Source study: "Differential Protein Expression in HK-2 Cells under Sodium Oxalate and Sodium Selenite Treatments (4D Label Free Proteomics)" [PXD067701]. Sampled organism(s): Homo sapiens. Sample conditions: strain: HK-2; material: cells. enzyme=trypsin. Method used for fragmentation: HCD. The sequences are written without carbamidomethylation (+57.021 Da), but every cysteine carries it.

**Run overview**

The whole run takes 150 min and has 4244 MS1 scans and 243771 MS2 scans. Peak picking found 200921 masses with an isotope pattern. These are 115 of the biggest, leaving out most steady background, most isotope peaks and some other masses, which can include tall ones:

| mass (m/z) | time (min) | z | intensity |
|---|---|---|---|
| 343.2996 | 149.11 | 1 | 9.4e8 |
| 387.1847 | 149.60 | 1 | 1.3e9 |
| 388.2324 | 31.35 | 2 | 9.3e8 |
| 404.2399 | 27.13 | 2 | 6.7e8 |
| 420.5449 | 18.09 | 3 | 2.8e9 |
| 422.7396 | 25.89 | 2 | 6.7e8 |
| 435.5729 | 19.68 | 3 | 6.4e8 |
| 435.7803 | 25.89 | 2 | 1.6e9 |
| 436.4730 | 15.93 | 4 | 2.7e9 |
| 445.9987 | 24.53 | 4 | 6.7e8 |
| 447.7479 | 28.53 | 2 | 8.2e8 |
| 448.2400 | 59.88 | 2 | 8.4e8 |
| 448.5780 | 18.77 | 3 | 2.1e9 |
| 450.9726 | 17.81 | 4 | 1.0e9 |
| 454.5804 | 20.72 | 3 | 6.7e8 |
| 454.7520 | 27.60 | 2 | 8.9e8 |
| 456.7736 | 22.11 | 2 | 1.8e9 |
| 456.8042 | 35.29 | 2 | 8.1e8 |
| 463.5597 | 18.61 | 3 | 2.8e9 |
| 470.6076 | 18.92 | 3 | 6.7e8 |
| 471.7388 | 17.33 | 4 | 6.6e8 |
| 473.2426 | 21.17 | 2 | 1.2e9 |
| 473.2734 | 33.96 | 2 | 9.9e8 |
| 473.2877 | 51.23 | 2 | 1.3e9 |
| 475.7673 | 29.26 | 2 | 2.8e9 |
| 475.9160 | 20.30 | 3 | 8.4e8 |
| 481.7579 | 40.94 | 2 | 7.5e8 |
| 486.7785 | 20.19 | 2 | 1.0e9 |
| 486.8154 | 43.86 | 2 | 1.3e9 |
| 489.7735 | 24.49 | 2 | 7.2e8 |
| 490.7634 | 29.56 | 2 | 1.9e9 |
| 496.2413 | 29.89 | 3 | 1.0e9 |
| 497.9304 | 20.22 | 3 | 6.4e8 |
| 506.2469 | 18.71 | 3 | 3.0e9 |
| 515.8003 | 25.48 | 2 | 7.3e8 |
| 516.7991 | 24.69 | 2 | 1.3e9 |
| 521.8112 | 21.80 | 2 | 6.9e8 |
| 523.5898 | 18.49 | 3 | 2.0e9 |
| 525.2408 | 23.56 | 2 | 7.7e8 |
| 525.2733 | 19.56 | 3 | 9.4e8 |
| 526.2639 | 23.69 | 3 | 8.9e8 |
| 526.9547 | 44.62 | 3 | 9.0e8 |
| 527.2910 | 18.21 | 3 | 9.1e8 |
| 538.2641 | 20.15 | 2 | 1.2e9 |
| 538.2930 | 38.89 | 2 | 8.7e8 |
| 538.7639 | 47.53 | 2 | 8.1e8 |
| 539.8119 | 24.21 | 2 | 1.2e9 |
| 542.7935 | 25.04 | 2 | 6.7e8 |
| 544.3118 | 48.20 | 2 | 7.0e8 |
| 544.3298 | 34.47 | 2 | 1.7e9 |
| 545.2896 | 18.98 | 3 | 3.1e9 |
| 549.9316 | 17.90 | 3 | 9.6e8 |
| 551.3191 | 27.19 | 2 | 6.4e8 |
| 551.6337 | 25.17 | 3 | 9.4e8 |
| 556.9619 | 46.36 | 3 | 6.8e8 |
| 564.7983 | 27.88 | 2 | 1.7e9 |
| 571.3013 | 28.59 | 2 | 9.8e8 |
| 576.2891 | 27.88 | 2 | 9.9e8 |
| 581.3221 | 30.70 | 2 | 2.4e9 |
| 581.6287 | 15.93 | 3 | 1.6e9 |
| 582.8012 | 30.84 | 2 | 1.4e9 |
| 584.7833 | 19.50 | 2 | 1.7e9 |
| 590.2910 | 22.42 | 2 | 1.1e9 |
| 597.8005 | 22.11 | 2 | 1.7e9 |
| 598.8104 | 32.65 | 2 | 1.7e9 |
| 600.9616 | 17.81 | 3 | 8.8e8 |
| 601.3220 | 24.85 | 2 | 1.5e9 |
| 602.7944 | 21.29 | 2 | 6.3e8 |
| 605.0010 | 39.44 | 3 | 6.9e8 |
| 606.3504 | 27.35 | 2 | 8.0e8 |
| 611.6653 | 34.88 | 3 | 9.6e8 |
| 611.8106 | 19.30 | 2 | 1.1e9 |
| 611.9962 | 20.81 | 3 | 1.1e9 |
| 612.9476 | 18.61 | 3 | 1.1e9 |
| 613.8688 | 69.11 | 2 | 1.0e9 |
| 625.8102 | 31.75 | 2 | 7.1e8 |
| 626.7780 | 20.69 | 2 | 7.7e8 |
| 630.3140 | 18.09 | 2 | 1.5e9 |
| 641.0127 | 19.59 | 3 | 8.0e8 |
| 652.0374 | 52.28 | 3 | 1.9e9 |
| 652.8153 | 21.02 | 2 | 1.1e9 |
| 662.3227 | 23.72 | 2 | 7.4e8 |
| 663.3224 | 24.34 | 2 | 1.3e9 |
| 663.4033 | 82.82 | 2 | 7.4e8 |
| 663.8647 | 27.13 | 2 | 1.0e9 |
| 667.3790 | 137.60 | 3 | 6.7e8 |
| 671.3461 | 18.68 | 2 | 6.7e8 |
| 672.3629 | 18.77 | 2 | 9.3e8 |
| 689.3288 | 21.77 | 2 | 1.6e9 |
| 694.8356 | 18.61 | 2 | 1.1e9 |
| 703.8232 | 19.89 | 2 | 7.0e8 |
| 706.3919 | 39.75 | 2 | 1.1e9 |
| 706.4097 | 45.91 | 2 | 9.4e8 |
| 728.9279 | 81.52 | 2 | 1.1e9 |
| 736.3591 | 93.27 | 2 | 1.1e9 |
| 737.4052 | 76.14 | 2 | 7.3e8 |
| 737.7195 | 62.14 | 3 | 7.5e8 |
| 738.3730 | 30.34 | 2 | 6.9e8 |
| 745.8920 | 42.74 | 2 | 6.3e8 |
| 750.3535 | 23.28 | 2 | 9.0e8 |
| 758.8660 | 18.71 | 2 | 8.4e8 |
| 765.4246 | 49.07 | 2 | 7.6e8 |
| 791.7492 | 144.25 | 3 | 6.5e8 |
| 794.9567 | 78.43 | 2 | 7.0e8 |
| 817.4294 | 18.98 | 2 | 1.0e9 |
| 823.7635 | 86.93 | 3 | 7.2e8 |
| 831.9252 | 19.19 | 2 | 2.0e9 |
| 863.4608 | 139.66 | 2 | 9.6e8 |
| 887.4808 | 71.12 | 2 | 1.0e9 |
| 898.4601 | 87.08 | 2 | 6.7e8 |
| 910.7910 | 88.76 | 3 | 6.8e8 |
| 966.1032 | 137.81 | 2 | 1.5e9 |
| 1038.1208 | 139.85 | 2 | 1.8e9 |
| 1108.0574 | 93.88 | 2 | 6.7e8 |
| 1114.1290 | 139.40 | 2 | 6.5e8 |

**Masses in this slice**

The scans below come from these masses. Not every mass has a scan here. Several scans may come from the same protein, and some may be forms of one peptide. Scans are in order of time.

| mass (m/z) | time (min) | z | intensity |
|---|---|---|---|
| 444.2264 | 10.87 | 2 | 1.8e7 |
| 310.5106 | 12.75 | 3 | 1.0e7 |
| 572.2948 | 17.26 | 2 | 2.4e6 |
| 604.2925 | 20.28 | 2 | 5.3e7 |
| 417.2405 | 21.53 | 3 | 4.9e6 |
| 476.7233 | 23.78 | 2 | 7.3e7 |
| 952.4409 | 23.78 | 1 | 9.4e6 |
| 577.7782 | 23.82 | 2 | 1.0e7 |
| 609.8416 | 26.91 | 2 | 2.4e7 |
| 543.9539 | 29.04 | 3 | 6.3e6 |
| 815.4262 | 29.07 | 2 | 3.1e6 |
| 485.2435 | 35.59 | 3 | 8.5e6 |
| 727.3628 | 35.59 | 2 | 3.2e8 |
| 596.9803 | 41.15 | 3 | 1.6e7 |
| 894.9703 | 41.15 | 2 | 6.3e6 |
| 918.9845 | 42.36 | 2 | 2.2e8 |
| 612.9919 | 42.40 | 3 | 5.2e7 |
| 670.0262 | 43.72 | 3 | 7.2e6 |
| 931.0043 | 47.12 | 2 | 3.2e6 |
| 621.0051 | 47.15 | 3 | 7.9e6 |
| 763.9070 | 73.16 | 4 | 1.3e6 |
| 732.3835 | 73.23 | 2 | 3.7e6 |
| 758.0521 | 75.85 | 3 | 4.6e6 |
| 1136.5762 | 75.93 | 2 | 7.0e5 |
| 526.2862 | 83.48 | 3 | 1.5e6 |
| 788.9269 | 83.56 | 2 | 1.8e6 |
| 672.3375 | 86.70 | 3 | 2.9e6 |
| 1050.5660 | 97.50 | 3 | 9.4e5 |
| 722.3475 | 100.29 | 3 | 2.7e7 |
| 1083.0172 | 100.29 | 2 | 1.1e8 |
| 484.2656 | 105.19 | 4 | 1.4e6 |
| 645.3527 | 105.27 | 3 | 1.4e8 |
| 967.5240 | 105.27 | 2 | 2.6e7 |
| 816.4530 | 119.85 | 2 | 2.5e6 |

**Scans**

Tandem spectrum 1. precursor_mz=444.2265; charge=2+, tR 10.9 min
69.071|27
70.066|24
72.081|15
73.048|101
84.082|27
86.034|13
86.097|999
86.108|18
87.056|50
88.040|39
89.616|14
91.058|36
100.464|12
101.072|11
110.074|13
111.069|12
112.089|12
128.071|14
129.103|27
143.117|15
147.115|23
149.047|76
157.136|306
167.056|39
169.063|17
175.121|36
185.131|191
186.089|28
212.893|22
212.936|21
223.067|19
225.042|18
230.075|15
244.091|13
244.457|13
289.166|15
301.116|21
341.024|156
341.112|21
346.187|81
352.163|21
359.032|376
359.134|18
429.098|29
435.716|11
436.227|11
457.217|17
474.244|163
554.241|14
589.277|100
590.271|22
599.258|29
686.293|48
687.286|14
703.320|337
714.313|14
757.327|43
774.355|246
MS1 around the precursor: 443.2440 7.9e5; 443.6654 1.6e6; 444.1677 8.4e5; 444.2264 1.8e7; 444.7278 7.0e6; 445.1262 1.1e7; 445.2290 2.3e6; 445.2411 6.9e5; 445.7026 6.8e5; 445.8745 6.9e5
Putative peptide: IANDQGNR 0.70; else LANDQGNR 0.25
Protein: Endoplasmic reticulum chaperone BiP (HSPA5, P11021) (or a close relative)
Annotated peaks (first sequence): 86.097 = immonium L/I, 87.056 = immonium N, 88.040 = immonium D, 101.072 = immonium Q, 112.089 = immonium R-NH3, 157.136 = a2, 175.121 = y1, 185.131 = b2, 186.089 = int(AN), 289.166 = y2, 301.116 = int(AND), 346.187 = y3, 352.163 = y6++, 435.716 = precursor-NH3++, 457.217 = y4-NH3, 474.244 = y4, 589.277 = y5, 686.293 = y6-NH3, 703.320 = y6, 757.327 = y7-NH3, 774.355 = y7

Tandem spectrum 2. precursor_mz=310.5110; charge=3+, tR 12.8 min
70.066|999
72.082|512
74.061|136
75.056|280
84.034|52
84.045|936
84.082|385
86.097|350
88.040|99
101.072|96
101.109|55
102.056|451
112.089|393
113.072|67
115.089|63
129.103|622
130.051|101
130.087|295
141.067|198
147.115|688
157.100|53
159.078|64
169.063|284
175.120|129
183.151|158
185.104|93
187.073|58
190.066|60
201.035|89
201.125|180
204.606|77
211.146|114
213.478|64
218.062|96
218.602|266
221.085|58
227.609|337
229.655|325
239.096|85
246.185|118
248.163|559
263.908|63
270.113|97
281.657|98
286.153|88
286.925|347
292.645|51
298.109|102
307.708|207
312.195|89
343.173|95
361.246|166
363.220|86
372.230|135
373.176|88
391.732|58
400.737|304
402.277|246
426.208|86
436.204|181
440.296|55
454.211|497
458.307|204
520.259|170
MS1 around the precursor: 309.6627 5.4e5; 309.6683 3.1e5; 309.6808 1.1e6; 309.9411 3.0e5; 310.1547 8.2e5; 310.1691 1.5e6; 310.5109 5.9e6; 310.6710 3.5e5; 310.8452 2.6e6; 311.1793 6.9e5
Putative peptide: EGERPLTK 0.99
Protein: Endoplasmic reticulum chaperone BiP (HSPA5, P11021)
Annotated peaks: 70.066 = immonium P, 74.061 = y1++, 84.045 = immonium E-H2O, 84.082 = immonium K-NH3, 86.097 = immonium L/I, 101.109 = immonium K, 102.056 = a1, 112.089 = immonium R-NH3, 129.103 = y1-H2O, 130.087 = y1-NH3, 147.115 = y1, 159.078 = a2, 169.063 = b2-H2O, 183.151 = int(PL-CO), 187.073 = b2, 211.146 = int(PL), 227.609 = b4-H2O++, 229.655 = y4++, 248.163 = y2, 286.153 = int(ER), 298.109 = b3-H2O, 307.708 = y5++, 312.195 = int(PLT), 343.173 = int(GER), 361.246 = y3, 363.220 = y6-H2O++, 372.230 = y6++, 391.732 = y7-H2O++, 400.737 = y7++, 440.296 = y4-H2O, 454.211 = b4-H2O, 458.307 = y4

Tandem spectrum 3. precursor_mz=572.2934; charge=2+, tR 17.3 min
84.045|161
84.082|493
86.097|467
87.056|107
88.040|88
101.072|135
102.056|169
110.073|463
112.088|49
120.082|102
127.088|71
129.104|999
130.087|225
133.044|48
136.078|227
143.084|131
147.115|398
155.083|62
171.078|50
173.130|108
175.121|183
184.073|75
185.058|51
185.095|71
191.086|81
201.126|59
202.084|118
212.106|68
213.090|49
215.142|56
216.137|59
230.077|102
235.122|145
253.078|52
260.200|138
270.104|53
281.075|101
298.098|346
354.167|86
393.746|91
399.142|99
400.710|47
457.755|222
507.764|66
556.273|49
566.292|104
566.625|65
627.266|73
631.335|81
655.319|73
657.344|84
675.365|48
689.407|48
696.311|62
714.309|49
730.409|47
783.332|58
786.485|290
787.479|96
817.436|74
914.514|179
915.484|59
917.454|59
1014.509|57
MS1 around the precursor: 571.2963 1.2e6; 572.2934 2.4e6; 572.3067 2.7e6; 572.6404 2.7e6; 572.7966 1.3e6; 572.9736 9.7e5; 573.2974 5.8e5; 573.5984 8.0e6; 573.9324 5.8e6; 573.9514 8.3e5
Putative peptide: NDPSVQQDIK 0.99
Protein: Endoplasmic reticulum chaperone BiP (HSPA5, P11021)
Annotated peaks: 84.045 = immonium Q-NH3, 84.082 = immonium K-NH3, 86.097 = immonium L/I, 87.056 = a1, 88.040 = immonium D, 101.072 = immonium Q, 129.104 = y1-H2O, 130.087 = y1-NH3, 147.115 = y1, 202.084 = a2, 230.077 = b2, 260.200 = y2, 400.710 = y7-NH3++, 457.755 = y8++, 631.335 = y5, 730.409 = y6, 817.436 = y7

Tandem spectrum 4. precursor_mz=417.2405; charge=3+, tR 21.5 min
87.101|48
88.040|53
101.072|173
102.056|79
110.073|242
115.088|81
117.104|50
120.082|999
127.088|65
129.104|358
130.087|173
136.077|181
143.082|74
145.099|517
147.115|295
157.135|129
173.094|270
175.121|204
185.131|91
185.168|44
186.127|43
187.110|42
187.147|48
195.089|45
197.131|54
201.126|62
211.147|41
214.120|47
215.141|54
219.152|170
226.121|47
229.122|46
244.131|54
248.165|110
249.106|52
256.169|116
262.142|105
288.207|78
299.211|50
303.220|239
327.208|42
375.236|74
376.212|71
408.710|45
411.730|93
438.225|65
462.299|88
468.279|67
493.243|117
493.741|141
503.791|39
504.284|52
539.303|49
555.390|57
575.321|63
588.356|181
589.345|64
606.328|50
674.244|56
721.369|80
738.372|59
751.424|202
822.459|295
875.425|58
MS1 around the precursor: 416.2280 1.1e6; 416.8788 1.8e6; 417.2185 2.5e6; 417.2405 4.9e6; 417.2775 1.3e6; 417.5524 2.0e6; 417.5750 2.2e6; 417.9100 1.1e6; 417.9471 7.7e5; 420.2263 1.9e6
Putative peptide: TAAAIAYGLDKR 0.99
Protein: Endoplasmic reticulum chaperone BiP (HSPA5, P11021)
Annotated peaks: 88.040 = immonium D, 136.077 = immonium Y, 145.099 = a2, 173.094 = b2, 175.121 = y1, 214.120 = int(AAA), 226.121 = b3-H2O, 244.131 = b3, 256.169 = int(AAI), 303.220 = y2, 327.208 = int(AAAI), 376.212 = y6++, 411.730 = y7++, 468.279 = y8++, 503.791 = y9++, 539.303 = y10++, 588.356 = y5, 751.424 = y6, 822.459 = y7

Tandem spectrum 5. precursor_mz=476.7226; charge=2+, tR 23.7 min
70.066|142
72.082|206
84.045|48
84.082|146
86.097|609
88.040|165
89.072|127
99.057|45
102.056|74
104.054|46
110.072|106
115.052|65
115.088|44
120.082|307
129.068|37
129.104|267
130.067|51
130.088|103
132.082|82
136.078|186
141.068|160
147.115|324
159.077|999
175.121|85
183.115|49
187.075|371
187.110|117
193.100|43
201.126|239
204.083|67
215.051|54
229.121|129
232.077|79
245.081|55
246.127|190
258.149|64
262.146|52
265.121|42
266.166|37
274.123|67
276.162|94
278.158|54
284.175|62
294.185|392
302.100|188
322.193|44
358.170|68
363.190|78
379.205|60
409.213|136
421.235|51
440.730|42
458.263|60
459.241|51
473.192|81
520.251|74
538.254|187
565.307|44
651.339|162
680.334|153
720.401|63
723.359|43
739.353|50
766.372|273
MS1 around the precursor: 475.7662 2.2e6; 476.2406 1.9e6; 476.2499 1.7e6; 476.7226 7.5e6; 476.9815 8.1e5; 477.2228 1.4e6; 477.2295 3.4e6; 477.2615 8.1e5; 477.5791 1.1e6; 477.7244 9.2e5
Putative peptide: DADIEDFK 0.99
Protein: Endoplasmic reticulum chaperone BiP (HSPA5, P11021)
Annotated peaks: 84.045 = immonium E-H2O, 84.082 = immonium K-NH3, 86.097 = immonium L/I, 88.040 = a1, 102.056 = immonium E, 120.082 = immonium F, 129.104 = y1-H2O, 130.088 = y1-NH3, 147.115 = y1, 159.077 = a2, 187.075 = b2, 201.126 = int(DI-CO), 229.121 = int(DI), 245.081 = int(ED), 294.185 = y2, 302.100 = b3, 409.213 = y3, 473.192 = int(DIED), 520.251 = y4-H2O, 538.254 = y4, 651.339 = y5, 766.372 = y6

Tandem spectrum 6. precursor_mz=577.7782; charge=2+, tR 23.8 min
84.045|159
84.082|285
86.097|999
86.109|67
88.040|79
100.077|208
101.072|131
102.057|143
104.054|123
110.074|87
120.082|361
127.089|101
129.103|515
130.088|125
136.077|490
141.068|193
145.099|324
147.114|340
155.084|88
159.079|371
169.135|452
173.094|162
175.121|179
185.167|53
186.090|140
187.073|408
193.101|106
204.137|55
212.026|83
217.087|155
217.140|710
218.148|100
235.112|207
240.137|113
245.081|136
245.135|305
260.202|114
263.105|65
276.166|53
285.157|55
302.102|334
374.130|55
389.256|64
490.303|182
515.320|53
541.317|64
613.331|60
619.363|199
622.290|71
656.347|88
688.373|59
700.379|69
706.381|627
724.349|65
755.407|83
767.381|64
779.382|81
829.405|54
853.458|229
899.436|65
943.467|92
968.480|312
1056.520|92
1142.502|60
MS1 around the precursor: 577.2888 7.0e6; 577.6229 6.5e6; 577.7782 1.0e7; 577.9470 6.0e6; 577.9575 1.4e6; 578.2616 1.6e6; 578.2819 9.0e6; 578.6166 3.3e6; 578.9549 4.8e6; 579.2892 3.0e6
Putative peptide: GEDFSETLTR 0.99
Protein: Endoplasmic reticulum chaperone BiP (HSPA5, P11021)
Annotated peaks: 84.045 = immonium E-H2O, 86.097 = immonium L/I, 88.040 = immonium D, 102.057 = immonium E, 120.082 = immonium F, 159.079 = a2, 175.121 = y1, 187.073 = b2, 276.166 = y2, 302.102 = b3, 389.256 = y3, 490.303 = y4, 688.373 = y6-H2O, 706.381 = y6, 853.458 = y7, 968.480 = y8

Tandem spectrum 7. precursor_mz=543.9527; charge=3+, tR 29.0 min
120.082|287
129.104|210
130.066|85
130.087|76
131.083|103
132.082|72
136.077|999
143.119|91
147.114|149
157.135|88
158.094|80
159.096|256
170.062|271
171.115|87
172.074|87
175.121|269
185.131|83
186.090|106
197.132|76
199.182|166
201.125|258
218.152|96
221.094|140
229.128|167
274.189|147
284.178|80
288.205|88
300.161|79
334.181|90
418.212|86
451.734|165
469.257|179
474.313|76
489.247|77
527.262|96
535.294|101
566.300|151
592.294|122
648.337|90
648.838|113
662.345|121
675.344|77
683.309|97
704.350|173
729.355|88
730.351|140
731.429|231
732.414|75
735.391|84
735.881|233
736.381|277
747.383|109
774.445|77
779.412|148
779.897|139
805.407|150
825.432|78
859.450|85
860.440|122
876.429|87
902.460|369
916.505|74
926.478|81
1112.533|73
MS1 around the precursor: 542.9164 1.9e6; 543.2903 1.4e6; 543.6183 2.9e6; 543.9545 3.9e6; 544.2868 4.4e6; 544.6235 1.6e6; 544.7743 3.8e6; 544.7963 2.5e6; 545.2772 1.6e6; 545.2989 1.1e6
Putative peptide: YGILADATEQVGQHK 0.99
Protein: Apoptosis inhibitor 5 (API5, Q9BZZ5)
Annotated peaks: 129.104 = y1-H2O, 130.087 = y1-NH3, 136.077 = immonium Y, 147.114 = y1, 221.094 = b2, 284.178 = y2, 300.161 = int(LAD), 334.181 = b3, 469.257 = y4, 592.294 = y11++, 648.838 = y12++, 805.407 = b8, 825.432 = y7, 926.478 = y8, 1112.533 = y10

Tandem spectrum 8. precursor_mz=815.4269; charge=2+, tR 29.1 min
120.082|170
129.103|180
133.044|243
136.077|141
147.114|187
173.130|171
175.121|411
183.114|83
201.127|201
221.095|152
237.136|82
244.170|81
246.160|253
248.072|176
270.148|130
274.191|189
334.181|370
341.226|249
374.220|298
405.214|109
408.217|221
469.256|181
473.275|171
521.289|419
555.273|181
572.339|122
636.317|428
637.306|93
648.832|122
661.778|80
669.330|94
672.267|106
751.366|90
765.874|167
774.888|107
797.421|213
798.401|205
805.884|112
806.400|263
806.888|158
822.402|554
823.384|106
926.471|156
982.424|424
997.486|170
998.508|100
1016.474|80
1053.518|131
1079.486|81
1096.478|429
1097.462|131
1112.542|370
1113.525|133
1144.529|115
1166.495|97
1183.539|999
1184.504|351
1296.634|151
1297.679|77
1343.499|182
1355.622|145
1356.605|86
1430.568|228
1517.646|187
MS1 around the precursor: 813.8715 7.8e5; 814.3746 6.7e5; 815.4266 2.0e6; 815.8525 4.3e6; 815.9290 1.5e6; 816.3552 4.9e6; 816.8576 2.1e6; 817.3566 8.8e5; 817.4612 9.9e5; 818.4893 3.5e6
The same neutral mass as scan 7, in a different charge state and at about the same time. The peaks in common include scan 7's b2, b3, y1, y4, y8, y10 and y12++.
Putative peptide: YGILADATEQVGQHK 0.60; else other 0.40
Protein: Apoptosis inhibitor 5 (API5, Q9BZZ5), if the peptide is right
Annotated peaks: 129.103 = y1-H2O, 136.077 = immonium Y, 147.114 = y1, 221.095 = b2, 334.181 = b3, 469.256 = y4, 648.832 = y12++, 806.400 = precursor-H2O++, 806.888 = precursor-NH3++, 926.471 = y8, 1112.542 = y10, 1296.634 = y12

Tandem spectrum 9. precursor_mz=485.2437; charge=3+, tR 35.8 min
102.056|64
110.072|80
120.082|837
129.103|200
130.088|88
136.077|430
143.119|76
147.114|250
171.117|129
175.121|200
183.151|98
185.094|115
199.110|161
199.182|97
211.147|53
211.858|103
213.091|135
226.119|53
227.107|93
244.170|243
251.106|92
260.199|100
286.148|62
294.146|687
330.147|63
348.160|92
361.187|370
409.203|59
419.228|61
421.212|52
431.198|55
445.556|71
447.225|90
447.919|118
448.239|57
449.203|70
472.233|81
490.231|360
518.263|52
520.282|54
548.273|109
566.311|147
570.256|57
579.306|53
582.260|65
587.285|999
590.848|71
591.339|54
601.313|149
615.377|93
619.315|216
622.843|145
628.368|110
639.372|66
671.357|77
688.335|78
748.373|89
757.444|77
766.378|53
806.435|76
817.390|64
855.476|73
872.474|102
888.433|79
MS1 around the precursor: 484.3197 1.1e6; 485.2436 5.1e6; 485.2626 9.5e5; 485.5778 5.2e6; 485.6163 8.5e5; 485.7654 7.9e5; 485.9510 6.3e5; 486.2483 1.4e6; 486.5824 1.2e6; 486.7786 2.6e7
Putative peptide: TPSYVAFTPEGER 0.99
Protein: Endoplasmic reticulum chaperone BiP (HSPA5, P11021)
Annotated peaks: 102.056 = immonium E, 120.082 = immonium F, 136.077 = immonium Y, 171.117 = a2, 175.121 = y1, 185.094 = int(PS), 199.110 = b2, 227.107 = int(PE), 251.106 = int(SY), 294.146 = y5++, 330.147 = int(PSY-H2O), 348.160 = int(PSY), 361.187 = y3, 409.203 = y7-H2O++, 421.212 = a4, 431.198 = b4-H2O, 449.203 = b4, 490.231 = y4, 518.263 = int(PSYVA), 520.282 = a5, 548.273 = b5, 570.256 = y5-NH3, 587.285 = y5, 619.315 = b6, 688.335 = y6, 748.373 = b7-H2O, 766.378 = b7, 817.390 = y7-H2O, 888.433 = y8-H2O

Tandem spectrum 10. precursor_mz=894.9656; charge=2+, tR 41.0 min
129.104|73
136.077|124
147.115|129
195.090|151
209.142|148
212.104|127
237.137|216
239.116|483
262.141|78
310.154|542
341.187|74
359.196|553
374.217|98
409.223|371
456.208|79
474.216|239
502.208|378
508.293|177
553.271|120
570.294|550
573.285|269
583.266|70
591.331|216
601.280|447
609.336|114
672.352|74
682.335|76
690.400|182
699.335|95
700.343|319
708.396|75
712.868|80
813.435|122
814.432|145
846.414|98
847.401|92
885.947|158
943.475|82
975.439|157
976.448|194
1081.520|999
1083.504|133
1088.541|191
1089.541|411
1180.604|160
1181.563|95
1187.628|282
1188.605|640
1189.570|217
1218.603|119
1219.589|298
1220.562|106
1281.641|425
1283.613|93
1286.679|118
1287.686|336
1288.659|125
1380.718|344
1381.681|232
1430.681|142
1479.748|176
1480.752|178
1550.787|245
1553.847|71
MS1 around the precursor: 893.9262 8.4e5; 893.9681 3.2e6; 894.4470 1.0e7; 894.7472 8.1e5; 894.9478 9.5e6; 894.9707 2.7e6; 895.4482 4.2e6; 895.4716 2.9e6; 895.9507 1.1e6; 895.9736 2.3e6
Putative peptide: THAVVTVPAYFNDAQR 0.85; else other 0.15
Protein: Endoplasmic reticulum chaperone BiP (HSPA5, P11021)
Annotated peaks: 136.077 = immonium Y, 239.116 = b2, 310.154 = b3, 374.217 = y3, 409.223 = b4, 508.293 = b5, 591.331 = b6-H2O, 609.336 = b6, 682.335 = y12-NH3++, 690.400 = b7-H2O, 708.396 = b7, 885.947 = precursor-H2O++, 1081.520 = y9, 1180.604 = y10, 1281.641 = y11, 1380.718 = y12, 1479.748 = y13, 1480.752 = y13 M+1, 1550.787 = y14

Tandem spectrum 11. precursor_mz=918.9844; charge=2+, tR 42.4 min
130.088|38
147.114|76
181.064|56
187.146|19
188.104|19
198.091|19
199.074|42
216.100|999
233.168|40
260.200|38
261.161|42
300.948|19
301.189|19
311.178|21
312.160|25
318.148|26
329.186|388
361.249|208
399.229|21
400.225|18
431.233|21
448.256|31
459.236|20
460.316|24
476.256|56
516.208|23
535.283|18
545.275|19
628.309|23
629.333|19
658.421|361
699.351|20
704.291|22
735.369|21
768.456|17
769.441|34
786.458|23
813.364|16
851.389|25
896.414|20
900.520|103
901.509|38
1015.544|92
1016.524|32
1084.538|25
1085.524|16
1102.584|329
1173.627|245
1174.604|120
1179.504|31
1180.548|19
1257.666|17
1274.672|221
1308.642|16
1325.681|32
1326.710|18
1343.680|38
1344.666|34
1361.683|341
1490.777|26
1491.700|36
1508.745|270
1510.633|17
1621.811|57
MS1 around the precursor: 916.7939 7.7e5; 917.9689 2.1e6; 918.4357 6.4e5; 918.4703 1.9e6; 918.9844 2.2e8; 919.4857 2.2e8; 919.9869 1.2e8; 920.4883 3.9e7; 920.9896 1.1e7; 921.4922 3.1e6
Putative peptide: SQIFSTASDNQPTVTIK 0.99
Protein: Endoplasmic reticulum chaperone BiP (HSPA5, P11021)
Annotated peaks: 130.088 = y1-NH3, 147.114 = y1, 188.104 = a2, 198.091 = b2-H2O, 199.074 = b2-NH3, 216.100 = b2, 233.168 = int(IF-CO), 260.200 = y2, 261.161 = int(IF), 301.189 = a3, 311.178 = b3-H2O, 312.160 = b3-NH3, 329.186 = b3, 361.249 = y3, 399.229 = int(PTVT), 448.256 = a4, 459.236 = b4-NH3, 460.316 = y4, 476.256 = b4, 545.275 = b5-H2O, 629.333 = y12-NH3++, 658.421 = y6, 735.369 = b7, 768.456 = y7-H2O, 769.441 = y7-NH3, 900.520 = y8, 1015.544 = y9, 1102.584 = y10, 1173.627 = y11, 1257.666 = y12-NH3, 1274.672 = y12, 1343.680 = y13-H2O, 1344.666 = y13-NH3, 1361.683 = y13, 1490.777 = y14-H2O, 1508.745 = y14

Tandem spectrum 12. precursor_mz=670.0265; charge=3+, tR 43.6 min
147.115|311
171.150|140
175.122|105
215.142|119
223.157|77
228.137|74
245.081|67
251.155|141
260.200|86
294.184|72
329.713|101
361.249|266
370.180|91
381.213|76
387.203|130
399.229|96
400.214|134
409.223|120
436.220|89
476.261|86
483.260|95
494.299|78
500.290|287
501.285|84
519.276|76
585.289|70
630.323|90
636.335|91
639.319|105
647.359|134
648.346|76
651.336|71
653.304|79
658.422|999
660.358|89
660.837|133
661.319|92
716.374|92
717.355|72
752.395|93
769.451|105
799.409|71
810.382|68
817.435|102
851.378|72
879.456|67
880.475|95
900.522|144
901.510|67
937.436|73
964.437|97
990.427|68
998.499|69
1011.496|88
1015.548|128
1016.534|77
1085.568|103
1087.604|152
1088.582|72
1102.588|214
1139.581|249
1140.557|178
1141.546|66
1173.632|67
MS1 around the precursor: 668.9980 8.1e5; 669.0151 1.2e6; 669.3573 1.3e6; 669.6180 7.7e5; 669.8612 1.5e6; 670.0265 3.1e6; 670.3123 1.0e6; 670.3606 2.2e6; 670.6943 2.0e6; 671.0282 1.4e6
Relative to scan 11, the neutral mass is about 171.10 Da heavier. The peaks in common include that scan's y1, y2, y3, y6, y8, y9, y10 and y11. Shifted by that mass: that scan's b2 to 387.203 (b3 here), b3 to 500.290 (b4 here), b4 to 647.359 (b5 here).
Putative peptide: [+43.0058]-KSQIFSTASDNQPTVTIK 0.55; else K[+43.0058]SQIFSTASDNQPTVTIK 0.35
Protein: Endoplasmic reticulum chaperone BiP (HSPA5, P11021)
Annotated peaks (first sequence): 147.115 = y1, 215.142 = int(TI), 260.200 = y2, 329.713 = y6++, 361.249 = y3, 370.180 = b3-NH3, 387.203 = b3, 399.229 = int(PTVT), 409.223 = b7-H2O++, 483.260 = b4-NH3, 500.290 = b4, 647.359 = b5, 658.422 = y6, 769.451 = y7-NH3, 817.435 = b7-H2O, 900.522 = y8, 1015.548 = y9, 1085.568 = y10-NH3, 1102.588 = y10, 1173.632 = y11

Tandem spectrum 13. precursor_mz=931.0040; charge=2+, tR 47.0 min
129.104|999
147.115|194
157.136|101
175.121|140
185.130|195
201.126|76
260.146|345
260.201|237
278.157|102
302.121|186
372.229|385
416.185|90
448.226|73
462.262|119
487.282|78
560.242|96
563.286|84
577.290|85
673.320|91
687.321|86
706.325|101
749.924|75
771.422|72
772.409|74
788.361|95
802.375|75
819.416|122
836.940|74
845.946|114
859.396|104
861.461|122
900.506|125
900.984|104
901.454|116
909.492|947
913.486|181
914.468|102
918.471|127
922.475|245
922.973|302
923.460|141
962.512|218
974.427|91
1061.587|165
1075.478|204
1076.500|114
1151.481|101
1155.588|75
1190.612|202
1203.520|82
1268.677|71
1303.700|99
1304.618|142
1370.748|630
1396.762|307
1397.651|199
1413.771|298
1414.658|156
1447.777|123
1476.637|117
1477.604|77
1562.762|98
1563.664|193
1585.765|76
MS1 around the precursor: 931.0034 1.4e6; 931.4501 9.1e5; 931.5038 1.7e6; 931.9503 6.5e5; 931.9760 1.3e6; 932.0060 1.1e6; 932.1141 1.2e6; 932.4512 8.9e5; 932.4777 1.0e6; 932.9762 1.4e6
Putative peptide: STMKPVQK[+43.0058]VLEDSDLK 0.90
Protein: Endoplasmic reticulum chaperone BiP (HSPA5, P11021)
Annotated peaks: 129.104 = y1-H2O, 147.115 = y1, 260.201 = y2, 302.121 = b3-H2O, 448.226 = b4, 462.262 = y4, 577.290 = y5, 706.325 = y6, 771.422 = y13++, 772.409 = b7, 802.375 = y7-NH3, 819.416 = y7, 836.940 = y14++, 901.454 = y8-NH3, 918.471 = y8, 922.475 = precursor-NH3++, 922.973 = precursor-NH3++ M+1, 1396.762 = y12-NH3, 1413.771 = y12

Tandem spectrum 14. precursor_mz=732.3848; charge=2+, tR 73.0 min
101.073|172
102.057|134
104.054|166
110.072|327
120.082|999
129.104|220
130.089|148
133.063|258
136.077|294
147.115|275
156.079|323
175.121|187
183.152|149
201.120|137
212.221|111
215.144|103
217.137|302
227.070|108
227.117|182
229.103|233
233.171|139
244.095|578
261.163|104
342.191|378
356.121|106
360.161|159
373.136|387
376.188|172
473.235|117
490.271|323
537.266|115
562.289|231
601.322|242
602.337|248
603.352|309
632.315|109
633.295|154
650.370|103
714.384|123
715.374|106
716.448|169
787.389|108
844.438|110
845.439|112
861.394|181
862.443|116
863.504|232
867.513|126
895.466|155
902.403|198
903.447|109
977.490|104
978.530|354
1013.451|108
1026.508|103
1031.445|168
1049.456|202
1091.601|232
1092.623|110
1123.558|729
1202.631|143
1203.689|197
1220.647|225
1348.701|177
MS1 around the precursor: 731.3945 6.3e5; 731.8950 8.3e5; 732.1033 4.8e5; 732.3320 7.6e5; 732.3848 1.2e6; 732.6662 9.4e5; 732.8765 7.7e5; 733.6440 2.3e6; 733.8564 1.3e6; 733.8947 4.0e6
Putative peptide: DQELDFILSQQK 0.99
Protein: Nuclear pore glycoprotein p62 (NUP62, P37198)
Annotated peaks: 102.057 = immonium E, 120.082 = immonium F, 129.104 = y1-H2O, 130.089 = y1-NH3, 147.115 = y1, 227.070 = b2-NH3, 244.095 = b2, 373.136 = b3, 376.188 = int(LDF), 473.235 = y4-NH3, 490.271 = y4, 603.352 = y5, 861.394 = b7, 863.504 = y7, 978.530 = y8, 1091.601 = y9, 1202.631 = y10-H2O, 1220.647 = y10, 1348.701 = y11

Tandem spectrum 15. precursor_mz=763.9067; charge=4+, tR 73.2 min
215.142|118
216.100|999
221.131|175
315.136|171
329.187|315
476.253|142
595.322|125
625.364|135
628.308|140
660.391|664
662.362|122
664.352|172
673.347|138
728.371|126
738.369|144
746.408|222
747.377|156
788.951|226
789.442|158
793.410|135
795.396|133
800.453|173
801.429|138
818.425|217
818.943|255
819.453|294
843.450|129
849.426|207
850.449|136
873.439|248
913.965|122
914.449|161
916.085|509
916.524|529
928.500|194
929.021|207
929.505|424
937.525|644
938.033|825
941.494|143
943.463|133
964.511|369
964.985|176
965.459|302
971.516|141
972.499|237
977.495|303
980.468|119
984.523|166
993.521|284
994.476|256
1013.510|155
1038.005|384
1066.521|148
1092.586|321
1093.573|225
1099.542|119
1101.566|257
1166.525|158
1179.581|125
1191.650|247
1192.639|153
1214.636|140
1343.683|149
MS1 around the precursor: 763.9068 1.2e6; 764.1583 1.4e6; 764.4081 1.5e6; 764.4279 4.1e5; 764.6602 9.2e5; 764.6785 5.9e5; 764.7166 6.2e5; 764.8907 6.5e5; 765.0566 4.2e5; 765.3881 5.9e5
Putative peptide: SQIFSTASDNQPTVTIK[+43.0058]VYEGERPLTK 0.35; else other 0.65
Protein: Endoplasmic reticulum chaperone BiP (HSPA5, P11021), if the peptide is right
Annotated peaks: 216.100 = b2, 329.187 = b3, 476.253 = b4, 625.364 = y16+++, 673.347 = y11-NH3++, 788.951 = y13++, 800.453 = y7, 928.500 = y16-H2O++, 929.021 = y16-NH3++, 929.505 = y8, 937.525 = y16++, 938.033 = y16++ M+1, 972.499 = b18-NH3++, 1092.586 = y9, 1191.650 = y10

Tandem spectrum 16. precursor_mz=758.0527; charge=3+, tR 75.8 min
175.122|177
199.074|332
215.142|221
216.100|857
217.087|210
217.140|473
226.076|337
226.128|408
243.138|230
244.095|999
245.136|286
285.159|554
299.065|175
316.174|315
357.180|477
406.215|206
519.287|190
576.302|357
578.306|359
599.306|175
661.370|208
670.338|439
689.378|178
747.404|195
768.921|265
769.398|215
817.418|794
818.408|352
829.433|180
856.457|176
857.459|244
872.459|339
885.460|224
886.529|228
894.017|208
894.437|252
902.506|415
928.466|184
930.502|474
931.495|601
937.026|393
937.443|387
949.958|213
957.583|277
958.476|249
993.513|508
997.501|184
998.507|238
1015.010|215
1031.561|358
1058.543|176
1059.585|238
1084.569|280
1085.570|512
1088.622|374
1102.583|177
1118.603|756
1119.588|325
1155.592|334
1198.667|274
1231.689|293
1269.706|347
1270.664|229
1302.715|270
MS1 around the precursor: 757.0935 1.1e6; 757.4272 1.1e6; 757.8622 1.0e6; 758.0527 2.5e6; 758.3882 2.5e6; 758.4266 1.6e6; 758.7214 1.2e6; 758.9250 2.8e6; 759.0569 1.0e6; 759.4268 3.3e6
Putative peptide: NELESYAYSLK[+43.0058]NQIGDKEK 0.35; else other 0.65
Protein: Endoplasmic reticulum chaperone BiP (HSPA5, P11021), if the peptide is right
Annotated peaks: 216.100 = a2, 244.095 = b2, 357.180 = b3, 519.287 = y4, 576.302 = y5, 689.378 = y6, 768.921 = y13++, 885.460 = y15-NH3++, 931.495 = y8, 949.958 = y16-NH3++, 958.476 = y16++, 1015.010 = y17++, 1084.569 = y9-H2O, 1085.570 = y9-NH3, 1102.583 = y9, 1198.667 = y10-NH3, 1302.715 = y11

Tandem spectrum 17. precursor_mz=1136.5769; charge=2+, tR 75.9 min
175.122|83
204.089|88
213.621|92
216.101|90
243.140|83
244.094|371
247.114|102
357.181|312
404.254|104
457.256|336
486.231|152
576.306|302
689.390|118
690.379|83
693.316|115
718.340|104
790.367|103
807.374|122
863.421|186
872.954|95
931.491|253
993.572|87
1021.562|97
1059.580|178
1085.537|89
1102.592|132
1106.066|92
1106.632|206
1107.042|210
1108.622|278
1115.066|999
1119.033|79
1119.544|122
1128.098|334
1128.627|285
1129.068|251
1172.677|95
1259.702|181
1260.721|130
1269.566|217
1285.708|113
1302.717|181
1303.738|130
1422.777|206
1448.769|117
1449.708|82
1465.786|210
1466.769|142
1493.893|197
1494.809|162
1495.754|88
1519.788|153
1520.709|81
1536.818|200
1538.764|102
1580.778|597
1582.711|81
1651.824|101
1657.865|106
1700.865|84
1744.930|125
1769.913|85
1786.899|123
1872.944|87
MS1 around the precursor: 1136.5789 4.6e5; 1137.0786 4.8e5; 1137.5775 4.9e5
Putative peptide: NELESYAYSLK[+43.0058]NQIGDKEK 0.60; else other 0.40
Protein: Endoplasmic reticulum chaperone BiP (HSPA5, P11021), if the peptide is right
Annotated peaks: 216.101 = a2, 244.094 = b2, 357.181 = b3, 404.254 = y3, 486.231 = b4, 576.306 = y5, 689.390 = y6, 931.491 = y8, 1102.592 = y9, 1302.717 = y11, 1448.769 = y12-NH3, 1465.786 = y12, 1519.788 = y13-NH3, 1536.818 = y13, 1786.899 = y15

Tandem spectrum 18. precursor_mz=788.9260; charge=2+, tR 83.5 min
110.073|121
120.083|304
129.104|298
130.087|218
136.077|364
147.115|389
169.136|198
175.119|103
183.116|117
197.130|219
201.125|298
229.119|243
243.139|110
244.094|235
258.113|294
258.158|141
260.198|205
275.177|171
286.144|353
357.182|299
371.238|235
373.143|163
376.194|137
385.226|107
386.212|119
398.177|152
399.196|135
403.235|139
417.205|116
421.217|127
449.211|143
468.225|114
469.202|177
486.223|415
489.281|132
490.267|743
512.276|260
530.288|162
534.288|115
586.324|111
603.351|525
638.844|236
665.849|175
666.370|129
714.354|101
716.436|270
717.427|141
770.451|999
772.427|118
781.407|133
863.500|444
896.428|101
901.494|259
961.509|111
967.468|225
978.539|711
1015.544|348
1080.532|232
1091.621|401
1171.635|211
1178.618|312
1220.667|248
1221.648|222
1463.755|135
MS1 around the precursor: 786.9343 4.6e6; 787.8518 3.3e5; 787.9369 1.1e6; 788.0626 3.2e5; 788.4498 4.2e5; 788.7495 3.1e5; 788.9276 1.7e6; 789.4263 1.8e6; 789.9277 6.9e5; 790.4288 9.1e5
Compared with scan 14, the neutral mass is about 113.08 Da heavier. Recurring here: that scan's y1, y4, y5, y7, y8, y9 and y10. Shifted by that mass: that scan's b2 to 357.182 (b3 here), b3 to 486.223 (b4 here).
Putative peptide: LDQELDFILSQQK 0.99
Protein: Nuclear pore glycoprotein p62 (NUP62, P37198)
Annotated peaks: 120.083 = immonium F, 129.104 = y1-H2O, 130.087 = y1-NH3, 147.115 = y1, 201.125 = a2, 229.119 = b2, 244.094 = int(DQ), 258.113 = int(QE), 275.177 = y2, 357.182 = b3, 376.194 = int(LDF), 385.226 = y3-H2O, 386.212 = y3-NH3, 403.235 = y3, 469.202 = b4-NH3, 486.223 = b4, 490.267 = y4, 586.324 = y5-NH3, 603.351 = y5, 716.436 = y6, 863.500 = y7, 961.509 = y8-NH3, 978.539 = y8, 1091.621 = y9, 1220.667 = y10, 1463.755 = y12

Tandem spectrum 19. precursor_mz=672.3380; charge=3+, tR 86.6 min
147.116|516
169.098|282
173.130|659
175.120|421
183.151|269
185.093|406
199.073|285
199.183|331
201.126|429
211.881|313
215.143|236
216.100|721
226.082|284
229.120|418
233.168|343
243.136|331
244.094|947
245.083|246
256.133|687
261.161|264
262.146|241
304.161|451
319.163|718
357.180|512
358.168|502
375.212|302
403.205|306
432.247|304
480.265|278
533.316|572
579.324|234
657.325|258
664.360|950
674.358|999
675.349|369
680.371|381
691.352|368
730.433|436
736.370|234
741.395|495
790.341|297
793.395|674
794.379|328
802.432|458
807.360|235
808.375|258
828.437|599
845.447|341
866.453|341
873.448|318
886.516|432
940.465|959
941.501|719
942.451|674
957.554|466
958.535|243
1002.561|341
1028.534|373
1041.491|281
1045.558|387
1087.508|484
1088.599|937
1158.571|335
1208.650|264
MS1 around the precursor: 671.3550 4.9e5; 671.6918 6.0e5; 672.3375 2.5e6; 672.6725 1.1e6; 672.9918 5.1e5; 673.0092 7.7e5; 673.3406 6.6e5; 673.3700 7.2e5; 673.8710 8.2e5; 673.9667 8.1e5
Putative peptide: NELESYAYSLK[+43.0058]NQIGDK 0.90
Protein: Endoplasmic reticulum chaperone BiP (HSPA5, P11021)
Annotated peaks: 216.100 = a2, 226.082 = b2-H2O, 244.094 = b2, 319.163 = y3, 357.180 = b3, 432.247 = y4, 657.325 = y6-NH3, 674.358 = y6, 807.360 = b7, 828.437 = y7-NH3, 845.447 = y7, 941.501 = y8-NH3, 942.451 = y16-NH3++, 958.535 = y8, 1028.534 = y9-NH3, 1045.558 = y9, 1208.650 = y10

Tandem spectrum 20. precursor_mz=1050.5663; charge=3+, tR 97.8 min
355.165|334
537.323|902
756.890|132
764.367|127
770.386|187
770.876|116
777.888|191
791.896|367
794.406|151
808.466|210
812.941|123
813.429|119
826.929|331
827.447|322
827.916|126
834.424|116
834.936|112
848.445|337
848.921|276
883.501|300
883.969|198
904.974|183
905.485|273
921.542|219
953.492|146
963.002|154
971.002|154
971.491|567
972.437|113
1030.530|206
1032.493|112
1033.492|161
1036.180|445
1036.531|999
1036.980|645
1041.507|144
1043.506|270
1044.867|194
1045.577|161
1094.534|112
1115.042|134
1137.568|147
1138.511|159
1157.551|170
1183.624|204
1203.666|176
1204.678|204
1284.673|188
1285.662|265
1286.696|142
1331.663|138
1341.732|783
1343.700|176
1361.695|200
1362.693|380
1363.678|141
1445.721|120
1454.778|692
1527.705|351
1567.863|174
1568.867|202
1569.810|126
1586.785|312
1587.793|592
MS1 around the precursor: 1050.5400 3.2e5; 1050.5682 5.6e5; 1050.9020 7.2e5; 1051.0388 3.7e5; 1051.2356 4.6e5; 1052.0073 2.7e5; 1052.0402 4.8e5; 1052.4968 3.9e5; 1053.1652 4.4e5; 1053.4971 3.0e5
Putative peptide: VYEGERPLTK[+43.0058]DNHLLGTFDLTGIPPAPR 0.40; else other 0.60
Protein: Endoplasmic reticulum chaperone BiP (HSPA5, P11021), if the peptide is right
Annotated peaks: 537.323 = y5, 791.896 = b13++, 808.466 = y8, 904.974 = b15++, 921.542 = y9, 1044.867 = precursor-NH3+++, 1115.042 = b19++, 1183.624 = y11, 1284.673 = y12, 1286.696 = y23++, 1331.663 = b11, 1341.732 = y13, 1445.721 = b12, 1454.778 = y14, 1567.863 = y15, 1568.867 = y15 M+1

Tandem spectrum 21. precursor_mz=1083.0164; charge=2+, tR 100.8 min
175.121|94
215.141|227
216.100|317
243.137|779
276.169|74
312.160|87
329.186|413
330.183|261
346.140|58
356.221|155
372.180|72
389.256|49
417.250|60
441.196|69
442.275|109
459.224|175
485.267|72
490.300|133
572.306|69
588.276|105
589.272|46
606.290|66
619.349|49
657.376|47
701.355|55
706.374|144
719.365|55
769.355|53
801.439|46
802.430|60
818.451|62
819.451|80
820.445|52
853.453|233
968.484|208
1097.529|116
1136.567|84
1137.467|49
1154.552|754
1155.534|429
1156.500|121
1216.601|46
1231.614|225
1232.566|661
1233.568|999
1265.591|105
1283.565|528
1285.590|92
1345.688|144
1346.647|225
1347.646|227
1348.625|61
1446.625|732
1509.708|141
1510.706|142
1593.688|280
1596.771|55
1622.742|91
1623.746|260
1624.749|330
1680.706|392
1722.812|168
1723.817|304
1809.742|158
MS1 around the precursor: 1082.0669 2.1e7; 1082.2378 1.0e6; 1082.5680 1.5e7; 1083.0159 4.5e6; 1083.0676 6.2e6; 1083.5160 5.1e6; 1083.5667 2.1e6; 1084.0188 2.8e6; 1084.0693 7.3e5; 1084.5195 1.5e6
Compared with scan 6, the neutral mass is about 1010.48 Da heavier. Recurring here: that scan's y1, y2, y3, y4, y6, y7 and y8.
Putative peptide: IEIESFYEGEDFSETLTR 0.99
Protein: Endoplasmic reticulum chaperone BiP (HSPA5, P11021)
Annotated peaks: 175.121 = y1, 215.141 = a2, 243.137 = b2, 276.169 = y2, 356.221 = b3, 372.180 = int(EIE), 389.256 = y3, 485.267 = b4, 490.300 = y4, 572.306 = b5, 619.349 = y5, 701.355 = b6-H2O, 706.374 = y6, 719.365 = b6, 853.453 = y7, 968.484 = y8, 1097.529 = y9, 1154.552 = y10, 1265.591 = y11-H2O, 1283.565 = y11, 1446.625 = y12, 1593.688 = y13, 1680.706 = y14

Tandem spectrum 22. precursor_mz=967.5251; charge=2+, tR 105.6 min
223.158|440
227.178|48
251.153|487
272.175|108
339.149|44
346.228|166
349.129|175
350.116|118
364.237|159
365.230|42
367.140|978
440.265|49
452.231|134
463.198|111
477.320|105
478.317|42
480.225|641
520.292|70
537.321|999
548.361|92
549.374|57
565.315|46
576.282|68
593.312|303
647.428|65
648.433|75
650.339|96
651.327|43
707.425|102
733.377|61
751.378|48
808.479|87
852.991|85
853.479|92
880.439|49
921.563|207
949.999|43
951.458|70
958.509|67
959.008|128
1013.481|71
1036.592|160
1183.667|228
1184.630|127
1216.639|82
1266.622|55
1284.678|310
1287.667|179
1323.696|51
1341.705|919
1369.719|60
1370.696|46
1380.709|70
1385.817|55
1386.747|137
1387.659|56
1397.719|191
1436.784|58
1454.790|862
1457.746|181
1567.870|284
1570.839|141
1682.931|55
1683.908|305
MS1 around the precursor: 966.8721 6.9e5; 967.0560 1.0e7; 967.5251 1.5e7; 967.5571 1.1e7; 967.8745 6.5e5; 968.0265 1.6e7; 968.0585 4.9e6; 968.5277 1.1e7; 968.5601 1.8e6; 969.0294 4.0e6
Putative peptide: DNHLLGTFDLTGIPPAPR 0.99
Protein: Endoplasmic reticulum chaperone BiP (HSPA5, P11021)
Annotated peaks: 227.178 = int(LL), 272.175 = y2, 339.149 = a3, 349.129 = b3-H2O, 350.116 = b3-NH3, 367.140 = b3, 440.265 = y4, 452.231 = a4, 463.198 = b4-NH3, 480.225 = b4, 520.292 = y5-NH3, 537.321 = y5, 565.315 = a5, 576.282 = b5-NH3, 593.312 = b5, 650.339 = b6, 707.425 = y7, 733.377 = b7-H2O, 751.378 = b7, 808.479 = y8, 852.991 = y16++, 880.439 = b8-H2O, 921.563 = y9, 958.509 = precursor-H2O++, 959.008 = precursor-NH3++, 1013.481 = b9, 1036.592 = y10, 1183.667 = y11, 1266.622 = b12-H2O, 1323.696 = y13-H2O, 1341.705 = y13, 1369.719 = a13, 1380.709 = b13-NH3, 1397.719 = b13, 1436.784 = y14-H2O, 1454.790 = y14, 1567.870 = y15
Looks chimeric with: HILLAVANDEELNQLLK, 2+, precursor 967.05. Ions: 251.153 = b2, 364.237 = b3, 477.320 = b4, 548.361 = b5, 647.428 = b6

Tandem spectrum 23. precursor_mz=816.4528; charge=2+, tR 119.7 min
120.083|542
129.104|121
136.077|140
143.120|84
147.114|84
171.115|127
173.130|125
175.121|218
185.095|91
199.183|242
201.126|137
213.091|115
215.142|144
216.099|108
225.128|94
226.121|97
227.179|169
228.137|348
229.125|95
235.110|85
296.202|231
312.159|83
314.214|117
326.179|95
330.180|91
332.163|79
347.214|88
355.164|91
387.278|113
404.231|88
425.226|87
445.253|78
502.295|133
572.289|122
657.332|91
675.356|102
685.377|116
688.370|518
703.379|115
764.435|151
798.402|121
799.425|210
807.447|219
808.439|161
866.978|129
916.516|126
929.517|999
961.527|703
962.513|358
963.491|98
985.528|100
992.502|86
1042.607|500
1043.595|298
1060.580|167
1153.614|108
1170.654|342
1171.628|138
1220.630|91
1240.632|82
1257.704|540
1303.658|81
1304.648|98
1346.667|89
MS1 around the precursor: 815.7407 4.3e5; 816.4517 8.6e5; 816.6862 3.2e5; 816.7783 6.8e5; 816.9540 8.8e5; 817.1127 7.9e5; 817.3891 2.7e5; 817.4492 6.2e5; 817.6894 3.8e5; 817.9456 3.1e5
Putative peptide: GGLFSQILQGEDIVR 0.99
Protein: Apoptosis inhibitor 5 (API5, Q9BZZ5)
Annotated peaks: 120.083 = immonium F, 143.120 = int(GL-CO), 171.115 = int(GL), 175.121 = y1, 199.183 = int(IL-CO), 216.099 = int(SQ), 227.179 = int(IL), 228.137 = b3, 235.110 = int(FS), 387.278 = y3, 502.295 = y4, 572.289 = b6-H2O, 685.377 = b7-H2O, 688.370 = y6, 703.379 = b7, 798.402 = y7-H2O, 799.425 = b8-NH3, 807.447 = precursor-H2O++, 929.517 = y8, 1042.607 = y9, 1153.614 = y10-NH3, 1170.654 = y10, 1240.632 = y11-NH3, 1257.704 = y11

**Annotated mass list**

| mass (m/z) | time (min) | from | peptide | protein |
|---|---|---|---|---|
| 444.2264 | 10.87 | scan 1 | IANDQGNR (I or L uncertain) | HSPA5 (or a close relative) |
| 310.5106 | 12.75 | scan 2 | EGERPLTK | HSPA5 |
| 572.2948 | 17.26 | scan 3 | NDPSVQQDIK | HSPA5 |
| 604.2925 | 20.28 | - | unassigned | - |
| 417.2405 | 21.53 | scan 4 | TAAAIAYGLDKR | HSPA5 |
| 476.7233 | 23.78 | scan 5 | DADIEDFK | HSPA5 |
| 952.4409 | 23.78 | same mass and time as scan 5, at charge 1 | DADIEDFK | HSPA5 |
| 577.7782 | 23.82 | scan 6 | GEDFSETLTR | HSPA5 |
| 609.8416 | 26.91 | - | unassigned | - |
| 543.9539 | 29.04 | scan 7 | YGILADATEQVGQHK | API5 |
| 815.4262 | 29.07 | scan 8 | YGILADATEQVGQHK (uncertain) | API5, if the peptide is right |
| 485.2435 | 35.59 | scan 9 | TPSYVAFTPEGER | HSPA5 |
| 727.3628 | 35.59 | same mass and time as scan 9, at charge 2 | TPSYVAFTPEGER | HSPA5 |
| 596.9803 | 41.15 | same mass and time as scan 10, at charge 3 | THAVVTVPAYFNDAQR | HSPA5 |
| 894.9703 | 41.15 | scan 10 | THAVVTVPAYFNDAQR | HSPA5 |
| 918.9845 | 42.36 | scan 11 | SQIFSTASDNQPTVTIK | HSPA5 |
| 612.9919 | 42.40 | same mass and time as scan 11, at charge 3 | SQIFSTASDNQPTVTIK | HSPA5 |
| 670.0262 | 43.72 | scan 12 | [+43.0058]-KSQIFSTASDNQPTVTIK (site uncertain) | HSPA5 |
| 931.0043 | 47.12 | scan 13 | STMKPVQK[+43.0058]VLEDSDLK | HSPA5 |
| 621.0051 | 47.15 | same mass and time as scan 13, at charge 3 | STMKPVQK[+43.0058]VLEDSDLK | HSPA5 |
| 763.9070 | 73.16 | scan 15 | SQIFSTASDNQPTVTIK[+43.0058]VYEGERPLTK (only a guess) | HSPA5, if the peptide is right |
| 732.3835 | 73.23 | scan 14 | DQELDFILSQQK | NUP62 |
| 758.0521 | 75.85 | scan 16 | NELESYAYSLK[+43.0058]NQIGDKEK (only a guess) | HSPA5, if the peptide is right |
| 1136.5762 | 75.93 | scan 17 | NELESYAYSLK[+43.0058]NQIGDKEK (uncertain) | HSPA5, if the peptide is right |
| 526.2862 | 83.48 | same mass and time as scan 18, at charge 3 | LDQELDFILSQQK | NUP62 |
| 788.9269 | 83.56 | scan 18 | LDQELDFILSQQK | NUP62 |
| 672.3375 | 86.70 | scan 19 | NELESYAYSLK[+43.0058]NQIGDK | HSPA5 |
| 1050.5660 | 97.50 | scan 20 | VYEGERPLTK[+43.0058]DNHLLGTFDLTGIPPAPR (only a guess) | HSPA5, if the peptide is right |
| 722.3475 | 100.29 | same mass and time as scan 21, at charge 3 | IEIESFYEGEDFSETLTR | HSPA5 |
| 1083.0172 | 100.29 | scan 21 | IEIESFYEGEDFSETLTR | HSPA5 |
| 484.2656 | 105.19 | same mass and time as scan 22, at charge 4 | DNHLLGTFDLTGIPPAPR | HSPA5 |
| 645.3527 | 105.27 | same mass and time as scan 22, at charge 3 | DNHLLGTFDLTGIPPAPR | HSPA5 |
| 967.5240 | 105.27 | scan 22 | DNHLLGTFDLTGIPPAPR | HSPA5 |
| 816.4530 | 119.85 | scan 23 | GGLFSQILQGEDIVR | API5 |

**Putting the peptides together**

- Scans 1, 2, 3, 4, 5, 6, 9, 10, 11, 12, 13, 19, 21 and 22: 14 peptides of Endoplasmic reticulum chaperone BiP (HSPA5, P11021). These scans cover residues 53-60, 62-74, 104-113, 166-181, 203-214, 307-324, 337-352, 447-464, 467-492, 563-579 and 610-617 of its 654 residues. 1 of the peptides could also come from a close relative. Scans 15, 16, 17 and 20 may belong here too.
- Scans 7 and 23: 2 peptides of Apoptosis inhibitor 5 (API5, Q9BZZ5). These scans cover residues 11-25 and 134-148 of its 524 residues. Scan 8 may belong here too.
- Scans 14 and 18: 2 peptides of Nuclear pore glycoprotein p62 (NUP62, P37198). These scans cover residues 389-401 of its 522 residues.